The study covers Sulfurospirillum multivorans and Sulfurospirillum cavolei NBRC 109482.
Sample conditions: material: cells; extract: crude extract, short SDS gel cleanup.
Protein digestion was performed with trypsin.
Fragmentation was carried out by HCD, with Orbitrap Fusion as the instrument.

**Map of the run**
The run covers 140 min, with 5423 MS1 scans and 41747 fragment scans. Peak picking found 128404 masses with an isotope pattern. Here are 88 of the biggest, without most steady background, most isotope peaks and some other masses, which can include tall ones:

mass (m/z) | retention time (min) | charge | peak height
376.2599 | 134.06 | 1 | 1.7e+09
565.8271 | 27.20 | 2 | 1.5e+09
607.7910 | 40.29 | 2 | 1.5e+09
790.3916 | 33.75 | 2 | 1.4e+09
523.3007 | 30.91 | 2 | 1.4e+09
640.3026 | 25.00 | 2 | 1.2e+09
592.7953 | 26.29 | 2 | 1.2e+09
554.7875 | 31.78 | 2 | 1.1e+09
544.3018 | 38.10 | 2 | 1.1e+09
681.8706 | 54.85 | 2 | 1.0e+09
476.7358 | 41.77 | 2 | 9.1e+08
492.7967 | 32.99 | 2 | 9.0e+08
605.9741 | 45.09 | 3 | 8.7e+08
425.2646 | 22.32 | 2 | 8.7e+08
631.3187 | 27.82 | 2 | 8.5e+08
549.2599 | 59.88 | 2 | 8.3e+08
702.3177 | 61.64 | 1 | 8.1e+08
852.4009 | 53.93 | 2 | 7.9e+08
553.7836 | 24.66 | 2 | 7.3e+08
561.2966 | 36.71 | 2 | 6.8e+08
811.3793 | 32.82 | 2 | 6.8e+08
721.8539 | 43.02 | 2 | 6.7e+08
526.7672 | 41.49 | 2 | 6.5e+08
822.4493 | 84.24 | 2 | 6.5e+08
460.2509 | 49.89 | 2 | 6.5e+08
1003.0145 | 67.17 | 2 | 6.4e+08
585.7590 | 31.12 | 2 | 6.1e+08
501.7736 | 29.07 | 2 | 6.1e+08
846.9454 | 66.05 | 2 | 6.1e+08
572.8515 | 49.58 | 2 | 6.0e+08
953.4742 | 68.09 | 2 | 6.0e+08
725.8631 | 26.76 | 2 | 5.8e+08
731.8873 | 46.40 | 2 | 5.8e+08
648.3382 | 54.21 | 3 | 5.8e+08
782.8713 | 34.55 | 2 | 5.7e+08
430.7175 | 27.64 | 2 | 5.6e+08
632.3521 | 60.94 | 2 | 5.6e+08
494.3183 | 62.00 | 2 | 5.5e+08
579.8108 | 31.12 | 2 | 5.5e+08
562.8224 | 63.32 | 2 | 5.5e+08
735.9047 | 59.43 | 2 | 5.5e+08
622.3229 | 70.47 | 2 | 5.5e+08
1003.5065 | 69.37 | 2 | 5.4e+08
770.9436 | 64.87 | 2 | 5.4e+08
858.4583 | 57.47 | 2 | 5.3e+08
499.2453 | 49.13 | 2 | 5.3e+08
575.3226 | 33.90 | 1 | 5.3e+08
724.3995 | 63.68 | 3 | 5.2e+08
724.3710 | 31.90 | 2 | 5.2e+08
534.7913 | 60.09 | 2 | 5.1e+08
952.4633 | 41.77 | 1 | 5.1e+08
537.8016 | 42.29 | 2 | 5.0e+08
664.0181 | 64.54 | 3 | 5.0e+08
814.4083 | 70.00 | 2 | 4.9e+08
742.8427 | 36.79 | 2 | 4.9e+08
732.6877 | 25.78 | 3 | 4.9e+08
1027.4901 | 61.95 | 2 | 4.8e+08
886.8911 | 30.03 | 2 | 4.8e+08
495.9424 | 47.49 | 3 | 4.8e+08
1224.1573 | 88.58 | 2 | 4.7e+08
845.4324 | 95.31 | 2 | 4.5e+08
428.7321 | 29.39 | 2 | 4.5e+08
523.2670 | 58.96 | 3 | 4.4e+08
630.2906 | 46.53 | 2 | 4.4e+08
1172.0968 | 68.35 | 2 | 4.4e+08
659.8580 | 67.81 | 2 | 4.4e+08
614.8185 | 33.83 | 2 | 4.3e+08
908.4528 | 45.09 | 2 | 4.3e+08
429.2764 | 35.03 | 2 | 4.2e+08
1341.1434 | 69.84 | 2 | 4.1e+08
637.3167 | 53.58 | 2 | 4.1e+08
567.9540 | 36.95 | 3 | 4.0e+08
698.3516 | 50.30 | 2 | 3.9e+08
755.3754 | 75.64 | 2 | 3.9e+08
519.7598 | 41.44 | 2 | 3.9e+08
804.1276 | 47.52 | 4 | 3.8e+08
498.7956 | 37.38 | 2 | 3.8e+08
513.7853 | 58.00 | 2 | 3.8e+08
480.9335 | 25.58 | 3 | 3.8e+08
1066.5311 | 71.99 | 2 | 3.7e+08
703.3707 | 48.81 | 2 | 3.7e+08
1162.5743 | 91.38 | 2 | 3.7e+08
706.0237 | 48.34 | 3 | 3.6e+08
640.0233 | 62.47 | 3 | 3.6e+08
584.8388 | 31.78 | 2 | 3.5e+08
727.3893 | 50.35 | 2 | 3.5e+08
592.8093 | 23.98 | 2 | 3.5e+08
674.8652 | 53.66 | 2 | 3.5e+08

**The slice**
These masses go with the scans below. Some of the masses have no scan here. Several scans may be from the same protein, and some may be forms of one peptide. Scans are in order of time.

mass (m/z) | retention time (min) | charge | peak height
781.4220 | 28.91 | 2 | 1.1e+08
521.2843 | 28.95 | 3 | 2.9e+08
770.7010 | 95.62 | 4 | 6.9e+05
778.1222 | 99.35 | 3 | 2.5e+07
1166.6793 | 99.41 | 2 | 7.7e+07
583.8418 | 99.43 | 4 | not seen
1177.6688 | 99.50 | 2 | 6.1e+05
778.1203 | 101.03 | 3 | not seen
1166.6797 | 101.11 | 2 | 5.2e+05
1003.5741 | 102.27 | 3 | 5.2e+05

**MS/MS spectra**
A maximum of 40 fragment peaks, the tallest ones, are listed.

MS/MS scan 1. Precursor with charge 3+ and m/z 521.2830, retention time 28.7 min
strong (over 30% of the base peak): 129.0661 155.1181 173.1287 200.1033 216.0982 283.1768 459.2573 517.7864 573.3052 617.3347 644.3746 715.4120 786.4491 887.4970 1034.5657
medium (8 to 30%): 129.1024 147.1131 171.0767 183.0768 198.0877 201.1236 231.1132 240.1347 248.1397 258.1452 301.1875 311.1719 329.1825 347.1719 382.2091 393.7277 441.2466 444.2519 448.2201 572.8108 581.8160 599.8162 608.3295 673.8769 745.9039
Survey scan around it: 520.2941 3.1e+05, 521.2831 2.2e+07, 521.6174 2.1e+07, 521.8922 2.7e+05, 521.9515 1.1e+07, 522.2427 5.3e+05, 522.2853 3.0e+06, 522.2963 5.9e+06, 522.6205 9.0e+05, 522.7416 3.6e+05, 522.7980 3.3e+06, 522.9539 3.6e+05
Matches:
  AGSIAQFTAAGKPSQK [secure]
From: Pyruvate-ferredoxin/flavodoxin oxidoreductase (por, A0AA86AQI5)
Fragment matches: 147.1131 -> y1; 459.2573 -> y4; 644.3746 -> y6; 715.4120 -> y7; 786.4491 -> y8; 393.7277 -> y8++; 887.4970 -> y9; 444.2519 -> y9++; 1034.5657 -> y10; 517.7864 -> y10++; 581.8160 -> y11++; 617.3347 -> y12++; 673.8769 -> y13++; 745.9039 -> y15++; 129.0661 -> b2; 216.0982 -> b3; 329.1825 -> b4; 129.1024 -> y1-H2O; 258.1452 -> y2-NH3; 441.2466 -> y4-H2O; 572.8108 -> y11-H2O++; 573.3052 -> y11-NH3++; 608.3295 -> y12-H2O++; 198.0877 -> b3-H2O; 311.1719 -> b4-H2O; 382.2091 -> b5-H2O; 301.1875 -> a4; 173.1287 -> internal-SI-CO; 200.1033 -> internal-AQ; 201.1236 -> internal-SI; 283.1768 -> internal-GKP; 347.1719 -> internal-AQF; 448.2201 -> internal-AQFT

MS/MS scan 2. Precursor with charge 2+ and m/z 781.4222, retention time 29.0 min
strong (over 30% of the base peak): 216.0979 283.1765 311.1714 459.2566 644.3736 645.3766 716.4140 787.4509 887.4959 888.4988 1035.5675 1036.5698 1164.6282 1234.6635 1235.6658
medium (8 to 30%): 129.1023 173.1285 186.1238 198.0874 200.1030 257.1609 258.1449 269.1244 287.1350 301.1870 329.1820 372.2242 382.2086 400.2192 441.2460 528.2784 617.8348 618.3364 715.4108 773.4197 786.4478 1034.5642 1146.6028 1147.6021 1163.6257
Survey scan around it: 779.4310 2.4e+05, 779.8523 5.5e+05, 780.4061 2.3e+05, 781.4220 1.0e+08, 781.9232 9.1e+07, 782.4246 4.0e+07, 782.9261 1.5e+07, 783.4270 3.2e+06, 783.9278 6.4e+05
The same neutral mass as scan 1, at another charge and at about the same time. The peaks in common include that scan's b3, b4, y4, y6, y7, y8, y9 and y10.
Matches:
  AGSIAQFTAAGKPSQK [secure]
From: Pyruvate-ferredoxin/flavodoxin oxidoreductase (por, A0AA86AQI5)
Fragment matches: 459.2566 -> y4; 644.3736 -> y6; 715.4108 -> y7; 786.4478 -> y8; 887.4959 -> y9; 1034.5642 -> y10; 216.0979 -> b3; 329.1820 -> b4; 400.2192 -> b5; 528.2784 -> b6; 129.1023 -> y1-H2O; 257.1609 -> y2-H2O; 258.1449 -> y2-NH3; 441.2460 -> y4-H2O; 198.0874 -> b3-H2O; 311.1714 -> b4-H2O; 382.2086 -> b5-H2O; 301.1870 -> a4; 372.2242 -> a5; 200.1030 -> internal-AAG; 283.1765 -> internal-GKP

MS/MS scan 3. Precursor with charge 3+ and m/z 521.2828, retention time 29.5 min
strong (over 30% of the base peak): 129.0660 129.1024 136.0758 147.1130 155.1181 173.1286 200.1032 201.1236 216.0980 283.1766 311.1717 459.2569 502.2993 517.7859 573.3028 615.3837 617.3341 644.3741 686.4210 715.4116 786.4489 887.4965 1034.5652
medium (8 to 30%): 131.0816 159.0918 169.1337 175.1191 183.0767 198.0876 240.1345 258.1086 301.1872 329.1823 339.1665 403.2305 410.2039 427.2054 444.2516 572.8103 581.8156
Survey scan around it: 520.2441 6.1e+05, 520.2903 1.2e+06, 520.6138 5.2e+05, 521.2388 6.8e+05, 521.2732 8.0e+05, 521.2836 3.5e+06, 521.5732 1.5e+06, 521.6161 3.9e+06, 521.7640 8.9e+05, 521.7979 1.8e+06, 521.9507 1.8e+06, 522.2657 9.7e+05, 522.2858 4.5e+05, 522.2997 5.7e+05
The same precursor as scan 1. Shared peaks include scan 1's y7, y8, y9, y9++, y10, y10++, y11++ and y12++.
Matches:
  AGSIAQFTAAGKPSQK [secure]
From: Pyruvate-ferredoxin/flavodoxin oxidoreductase (por, A0AA86AQI5)
Fragment matches: 147.1130 -> y1; 459.2569 -> y4; 644.3741 -> y6; 715.4116 -> y7; 786.4489 -> y8; 887.4965 -> y9; 444.2516 -> y9++; 1034.5652 -> y10; 517.7859 -> y10++; 581.8156 -> y11++; 617.3341 -> y12++; 129.0660 -> b2; 216.0980 -> b3; 329.1823 -> b4; 129.1024 -> y1-H2O; 572.8103 -> y11-H2O++; 573.3028 -> y11-NH3++; 198.0876 -> b3-H2O; 311.1717 -> b4-H2O; 301.1872 -> a4; 173.1286 -> internal-SI-CO; 200.1032 -> internal-AQ; 201.1236 -> internal-SI; 283.1766 -> internal-GKP

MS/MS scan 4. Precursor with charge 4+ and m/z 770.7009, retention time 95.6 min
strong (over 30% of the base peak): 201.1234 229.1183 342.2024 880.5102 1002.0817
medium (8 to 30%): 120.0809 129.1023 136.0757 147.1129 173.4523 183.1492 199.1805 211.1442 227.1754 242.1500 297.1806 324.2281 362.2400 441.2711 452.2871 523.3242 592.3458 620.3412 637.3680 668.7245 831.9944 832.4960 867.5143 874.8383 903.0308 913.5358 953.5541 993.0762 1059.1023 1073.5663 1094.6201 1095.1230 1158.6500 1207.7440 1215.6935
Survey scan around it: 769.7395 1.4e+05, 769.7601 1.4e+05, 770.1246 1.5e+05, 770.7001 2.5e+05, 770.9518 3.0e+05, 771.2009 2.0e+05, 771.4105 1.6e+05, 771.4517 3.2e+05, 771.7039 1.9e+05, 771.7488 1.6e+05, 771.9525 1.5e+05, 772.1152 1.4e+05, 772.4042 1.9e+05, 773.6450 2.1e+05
Matches:
  DLLVPLLQANPTAAGADVILSLKQYISKK [secure]
From: Pyruvate-ferredoxin/flavodoxin oxidoreductase (por, A0AA86AQI5)
Fragment matches: 147.1129 -> y1; 362.2400 -> y3; 1207.7440 -> y10; 831.9944 -> y15++; 867.5143 -> y16++; 903.0308 -> y17++; 953.5541 -> y18++; 1002.0817 -> y19++; 1059.1023 -> y20++; 1094.6201 -> y21++; 1158.6500 -> y22++; 880.5102 -> y25+++; 913.5358 -> y26+++; 229.1183 -> b2; 342.2024 -> b3; 441.2711 -> b4; 129.1023 -> y1-H2O; 993.0762 -> y19-H2O++; 201.1234 -> a2; 183.1492 -> internal-PL-CO; 199.1805 -> internal-LL-CO; 211.1442 -> internal-PL; 227.1754 -> internal-LL; 242.1500 -> internal-LQ; 324.2281 -> internal-PLL; 452.2871 -> internal-PLLQ; 523.3242 -> internal-PLLQA; 637.3680 -> internal-PLLQAN; 136.0757 -> immonium Y; 832.4960 -> y15++ isotope; 1095.1230 -> y21++ isotope

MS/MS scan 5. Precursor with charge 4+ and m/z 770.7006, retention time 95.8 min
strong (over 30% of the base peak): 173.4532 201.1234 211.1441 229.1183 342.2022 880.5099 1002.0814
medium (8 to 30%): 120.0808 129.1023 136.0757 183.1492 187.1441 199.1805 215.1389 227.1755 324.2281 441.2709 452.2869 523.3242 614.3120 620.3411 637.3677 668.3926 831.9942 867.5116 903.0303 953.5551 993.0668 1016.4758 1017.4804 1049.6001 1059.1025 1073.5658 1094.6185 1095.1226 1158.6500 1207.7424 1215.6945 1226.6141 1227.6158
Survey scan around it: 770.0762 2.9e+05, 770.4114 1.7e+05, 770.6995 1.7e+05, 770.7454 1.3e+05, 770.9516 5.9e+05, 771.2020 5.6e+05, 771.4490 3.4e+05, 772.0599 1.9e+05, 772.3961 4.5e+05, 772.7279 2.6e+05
The same precursor as scan 4 and at about the same time. Recurring here: that scan's y16++, y17++, y18++, y19++, y20++, y21++, y22++ and y25+++.
Matches:
  DLLVPLLQANPTAAGADVILSLKQYISKK [probable]
From: Pyruvate-ferredoxin/flavodoxin oxidoreductase (por, A0AA86AQI5)
Fragment matches: 1207.7424 -> y10; 831.9942 -> y15++; 867.5116 -> y16++; 903.0303 -> y17++; 953.5551 -> y18++; 1002.0814 -> y19++; 668.3926 -> y19+++; 1059.1025 -> y20++; 1094.6185 -> y21++; 1158.6500 -> y22++; 880.5099 -> y25+++; 229.1183 -> b2; 342.2022 -> b3; 441.2709 -> b4; 129.1023 -> y1-H2O; 993.0668 -> y19-H2O++; 201.1234 -> a2; 183.1492 -> internal-PL-CO; 199.1805 -> internal-LL-CO; 211.1441 -> internal-PL; 227.1755 -> internal-LL; 324.2281 -> internal-PLL; 452.2869 -> internal-PLLQ; 523.3242 -> internal-PLLQA; 637.3677 -> internal-PLLQAN; 136.0757 -> immonium Y; 1095.1226 -> y21++ isotope

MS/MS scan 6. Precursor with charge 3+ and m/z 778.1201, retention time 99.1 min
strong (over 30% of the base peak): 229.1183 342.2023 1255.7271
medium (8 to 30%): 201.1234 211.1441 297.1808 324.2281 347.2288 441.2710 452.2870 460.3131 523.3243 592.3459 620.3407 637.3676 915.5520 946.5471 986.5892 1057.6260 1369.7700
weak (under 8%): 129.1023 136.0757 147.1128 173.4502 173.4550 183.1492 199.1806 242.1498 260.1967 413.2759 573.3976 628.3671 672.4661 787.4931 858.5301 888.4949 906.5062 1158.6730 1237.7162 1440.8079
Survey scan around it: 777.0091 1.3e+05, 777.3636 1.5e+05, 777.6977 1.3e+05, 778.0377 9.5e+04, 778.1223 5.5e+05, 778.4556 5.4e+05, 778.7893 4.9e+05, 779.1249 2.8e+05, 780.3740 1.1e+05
Relative to scan 5, the neutral mass is about 747.43 Da lighter. Shared peaks include scan 5's b2, b3 and b4. Shifted by that mass, divided by the ion's charge: scan 5's y10 to 460.3131 (y4 here), y19++ to 628.3671 (y13++ here).
Matches:
  DLLVPLLQANPTAAGADVILSLK [secure]
From: Pyruvate-ferredoxin/flavodoxin oxidoreductase (por, A0AA86AQI5)
Fragment matches: 147.1128 -> y1; 260.1967 -> y2; 347.2288 -> y3; 460.3131 -> y4; 573.3976 -> y5; 672.4661 -> y6; 787.4931 -> y7; 858.5301 -> y8; 915.5520 -> y9; 986.5892 -> y10; 1057.6260 -> y11; 1158.6730 -> y12; 1255.7271 -> y13; 628.3671 -> y13++; 1369.7700 -> y14; 1440.8079 -> y15; 946.5471 -> y19++; 229.1183 -> b2; 342.2023 -> b3; 441.2710 -> b4; 129.1023 -> y1-H2O; 1237.7162 -> y13-H2O; 201.1234 -> a2; 413.2759 -> a4; 183.1492 -> internal-PL-CO; 211.1441 -> internal-PL; 242.1498 -> internal-LQ; 324.2281 -> internal-PLL; 452.2870 -> internal-PLLQ; 523.3243 -> internal-PLLQA; 637.3676 -> internal-PLLQAN

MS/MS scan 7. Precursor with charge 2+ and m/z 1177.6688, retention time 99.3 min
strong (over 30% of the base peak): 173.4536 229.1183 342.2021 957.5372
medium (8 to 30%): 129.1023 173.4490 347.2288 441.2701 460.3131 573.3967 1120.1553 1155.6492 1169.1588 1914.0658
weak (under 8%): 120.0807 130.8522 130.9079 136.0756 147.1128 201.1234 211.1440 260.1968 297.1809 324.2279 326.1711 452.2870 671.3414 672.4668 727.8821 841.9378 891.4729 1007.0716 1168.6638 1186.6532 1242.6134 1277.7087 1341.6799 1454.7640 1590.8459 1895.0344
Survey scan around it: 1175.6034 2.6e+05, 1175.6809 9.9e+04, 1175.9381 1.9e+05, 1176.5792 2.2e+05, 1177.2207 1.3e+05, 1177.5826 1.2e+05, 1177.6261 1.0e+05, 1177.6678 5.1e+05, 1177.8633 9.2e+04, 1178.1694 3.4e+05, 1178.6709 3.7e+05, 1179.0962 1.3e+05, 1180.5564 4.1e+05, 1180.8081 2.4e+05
Relative to scan 6, the neutral mass is about 21.98 Da heavier. The peaks in common include that scan's b3, b4, y1, y2, y3, y4, y5 and y6. Moved by the same mass, divided by the ion's charge: scan 6's y13 to 1277.7087, y19++ to 957.5372.
Matches:
  DLLVPLLQANPTAAGADVILSLK + a sodium ion in place of a proton (+21.982 Da) (site open) [probable]
From: Pyruvate-ferredoxin/flavodoxin oxidoreductase (por, A0AA86AQI5)
Fragment matches: 147.1128 -> y1; 260.1968 -> y2; 347.2288 -> y3; 460.3131 -> y4; 573.3967 -> y5; 672.4668 -> y6; 1277.7087 -> y13; 1590.8459 -> y16; 1914.0658 -> y19; 957.5372 -> y19++; 1007.0716 -> y20++; 1120.1553 -> y22++; 229.1183 -> b2; 342.2021 -> b3; 441.2701 -> b4; 1895.0344 -> b19; 129.1023 -> y1-H2O; 201.1234 -> a2; 1168.6638 -> prec-H2O++; 1169.1588 -> prec-NH3++; 211.1440 -> internal-PL; 324.2279 -> internal-PLL; 452.2870 -> internal-PLLQ

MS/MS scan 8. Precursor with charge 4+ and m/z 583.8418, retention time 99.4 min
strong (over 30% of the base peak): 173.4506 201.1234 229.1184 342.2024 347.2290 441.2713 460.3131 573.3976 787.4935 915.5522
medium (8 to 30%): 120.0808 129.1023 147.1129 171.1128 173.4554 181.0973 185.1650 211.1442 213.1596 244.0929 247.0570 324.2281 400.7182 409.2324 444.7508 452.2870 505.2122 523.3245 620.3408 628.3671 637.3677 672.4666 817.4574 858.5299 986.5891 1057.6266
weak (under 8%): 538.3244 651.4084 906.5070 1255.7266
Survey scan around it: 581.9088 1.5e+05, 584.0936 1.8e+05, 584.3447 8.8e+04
Same neutral mass as scan 6, in a different charge state and at about the same time. Shared peaks include that scan's y6, y7, y8, y9, y10, y11, y13 and y13++.
Matches:
  DLLVPLLQANPTAAGADVILSLK [secure]
From: Pyruvate-ferredoxin/flavodoxin oxidoreductase (por, A0AA86AQI5)
Fragment matches: 147.1129 -> y1; 347.2290 -> y3; 460.3131 -> y4; 573.3976 -> y5; 672.4666 -> y6; 787.4935 -> y7; 858.5299 -> y8; 915.5522 -> y9; 986.5891 -> y10; 1057.6266 -> y11; 1255.7266 -> y13; 628.3671 -> y13++; 229.1184 -> b2; 342.2024 -> b3; 441.2713 -> b4; 538.3244 -> b5; 651.4084 -> b6; 129.1023 -> y1-H2O; 201.1234 -> a2; 185.1650 -> internal-LV-CO; 211.1442 -> internal-PL; 213.1596 -> internal-LV; 244.0929 -> internal-GAD; 324.2281 -> internal-PLL; 452.2870 -> internal-PLLQ; 523.3245 -> internal-PLLQA; 637.3677 -> internal-PLLQAN

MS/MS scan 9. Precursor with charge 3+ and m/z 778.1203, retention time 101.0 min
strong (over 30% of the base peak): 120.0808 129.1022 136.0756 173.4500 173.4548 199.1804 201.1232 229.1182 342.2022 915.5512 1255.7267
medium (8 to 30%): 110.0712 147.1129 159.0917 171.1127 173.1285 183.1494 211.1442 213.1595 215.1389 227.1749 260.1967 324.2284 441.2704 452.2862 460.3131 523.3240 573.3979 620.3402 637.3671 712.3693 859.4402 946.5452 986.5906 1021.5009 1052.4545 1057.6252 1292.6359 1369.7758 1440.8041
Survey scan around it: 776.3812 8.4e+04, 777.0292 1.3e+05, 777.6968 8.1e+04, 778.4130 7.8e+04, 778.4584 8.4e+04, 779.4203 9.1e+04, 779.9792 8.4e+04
Same precursor as scan 6, but 2 min later. Recurring here: that scan's y5, y9, y10, y11, y13, y14, y15 and y19++.
Matches:
  DLLVPLLQANPTAAGADVILSLK [secure]
From: Pyruvate-ferredoxin/flavodoxin oxidoreductase (por, A0AA86AQI5)
Fragment matches: 147.1129 -> y1; 260.1967 -> y2; 460.3131 -> y4; 573.3979 -> y5; 915.5512 -> y9; 986.5906 -> y10; 1057.6252 -> y11; 1255.7267 -> y13; 1369.7758 -> y14; 1440.8041 -> y15; 946.5452 -> y19++; 229.1182 -> b2; 342.2022 -> b3; 441.2704 -> b4; 129.1022 -> y1-H2O; 201.1232 -> a2; 183.1494 -> internal-PL-CO; 199.1804 -> internal-LL-CO; 211.1442 -> internal-PL; 213.1595 -> internal-LV; 227.1749 -> internal-LL; 324.2284 -> internal-PLL; 452.2862 -> internal-PLLQ; 523.3240 -> internal-PLLQA; 637.3671 -> internal-PLLQAN

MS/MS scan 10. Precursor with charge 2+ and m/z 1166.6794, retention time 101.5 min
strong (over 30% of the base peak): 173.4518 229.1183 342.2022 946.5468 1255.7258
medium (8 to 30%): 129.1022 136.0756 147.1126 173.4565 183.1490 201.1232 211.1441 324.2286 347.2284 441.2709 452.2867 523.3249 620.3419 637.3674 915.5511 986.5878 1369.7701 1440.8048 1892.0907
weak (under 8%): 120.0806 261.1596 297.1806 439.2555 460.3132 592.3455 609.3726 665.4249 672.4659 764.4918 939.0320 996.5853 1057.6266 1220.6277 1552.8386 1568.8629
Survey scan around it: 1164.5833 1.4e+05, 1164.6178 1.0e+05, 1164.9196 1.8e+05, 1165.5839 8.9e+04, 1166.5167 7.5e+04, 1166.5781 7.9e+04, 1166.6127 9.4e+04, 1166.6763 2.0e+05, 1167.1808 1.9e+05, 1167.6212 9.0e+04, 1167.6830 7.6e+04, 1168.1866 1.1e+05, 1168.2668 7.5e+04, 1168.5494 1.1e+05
Same neutral mass as scan 9, in a different charge state and at about the same time. Recurring here: scan 9's y4, y9, y10, y11, y13, y14, y15 and y19++.
Matches:
  DLLVPLLQANPTAAGADVILSLK [secure]
From: Pyruvate-ferredoxin/flavodoxin oxidoreductase (por, A0AA86AQI5)
Fragment matches: 147.1126 -> y1; 347.2284 -> y3; 460.3132 -> y4; 672.4659 -> y6; 915.5511 -> y9; 986.5878 -> y10; 1057.6266 -> y11; 1255.7258 -> y13; 1369.7701 -> y14; 1440.8048 -> y15; 1568.8629 -> y16; 1892.0907 -> y19; 946.5468 -> y19++; 229.1183 -> b2; 342.2022 -> b3; 441.2709 -> b4; 764.4918 -> b7; 129.1022 -> y1-H2O; 201.1232 -> a2; 183.1490 -> internal-PL-CO; 211.1441 -> internal-PL; 324.2286 -> internal-PLL; 452.2867 -> internal-PLLQ; 523.3249 -> internal-PLLQA; 637.3674 -> internal-PLLQAN

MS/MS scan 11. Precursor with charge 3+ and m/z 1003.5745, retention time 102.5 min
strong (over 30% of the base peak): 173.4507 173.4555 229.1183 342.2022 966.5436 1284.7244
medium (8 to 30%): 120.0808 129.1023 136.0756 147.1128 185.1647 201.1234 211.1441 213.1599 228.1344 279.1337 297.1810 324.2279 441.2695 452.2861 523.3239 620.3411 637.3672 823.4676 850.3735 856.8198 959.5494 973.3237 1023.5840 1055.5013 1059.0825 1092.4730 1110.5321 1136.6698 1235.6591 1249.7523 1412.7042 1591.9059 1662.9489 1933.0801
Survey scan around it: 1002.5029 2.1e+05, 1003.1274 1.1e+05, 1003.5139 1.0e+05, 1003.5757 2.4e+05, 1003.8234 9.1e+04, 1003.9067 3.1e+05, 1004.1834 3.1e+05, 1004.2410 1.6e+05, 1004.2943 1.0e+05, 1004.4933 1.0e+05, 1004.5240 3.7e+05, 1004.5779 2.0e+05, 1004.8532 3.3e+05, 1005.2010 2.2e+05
Matches:
  DLLVPLLQANPTAAGADVILSLK[+57.0215]QYISK [uncertain]
From: Pyruvate-ferredoxin/flavodoxin oxidoreductase (por, A0AA86AQI5), if the peptide is right
Fragment matches: 147.1128 -> y1; 823.4676 -> y6; 1023.5840 -> y8; 1136.6698 -> y9; 1249.7523 -> y10; 1591.9059 -> y14; 1662.9489 -> y15; 966.5436 -> y18++; 1059.0825 -> y20++; 1284.7244 -> y24++; 229.1183 -> b2; 342.2022 -> b3; 441.2695 -> b4; 129.1023 -> y1-H2O; 620.3411 -> y5-H2O; 201.1234 -> a2; 185.1647 -> internal-LV-CO; 211.1441 -> internal-PL; 213.1599 -> internal-LV; 324.2279 -> internal-PLL; 452.2861 -> internal-PLLQ; 523.3239 -> internal-PLLQA; 637.3672 -> internal-PLLQAN; 136.0756 -> immonium Y

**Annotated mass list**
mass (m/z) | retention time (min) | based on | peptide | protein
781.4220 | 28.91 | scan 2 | AGSIAQFTAAGKPSQK | por
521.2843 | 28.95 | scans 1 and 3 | AGSIAQFTAAGKPSQK | por
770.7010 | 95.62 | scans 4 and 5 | DLLVPLLQANPTAAGADVILSLKQYISKK | por
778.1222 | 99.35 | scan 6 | DLLVPLLQANPTAAGADVILSLK | por
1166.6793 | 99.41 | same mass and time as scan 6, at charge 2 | DLLVPLLQANPTAAGADVILSLK | por
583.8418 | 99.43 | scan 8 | DLLVPLLQANPTAAGADVILSLK | por
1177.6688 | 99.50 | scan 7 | DLLVPLLQANPTAAGADVILSLK with a sodium ion in place of a proton (+21.982 Da) (unlocalised) | por
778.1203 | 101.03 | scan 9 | DLLVPLLQANPTAAGADVILSLK | por
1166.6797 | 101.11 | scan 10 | DLLVPLLQANPTAAGADVILSLK | por
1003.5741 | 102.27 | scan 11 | DLLVPLLQANPTAAGADVILSLK[+57.0215]QYISK (only a guess) | por, if the peptide is right

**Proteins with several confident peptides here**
- Scans 1, 2, 3, 4, 5, 6, 7, 8, 9 and 10: 3 peptides of Pyruvate-ferredoxin/flavodoxin oxidoreductase (por, A0AA86AQI5). These scans cover residues 935-963 and 1015-1030 of its 1187 residues. Scan 11 may belong here too.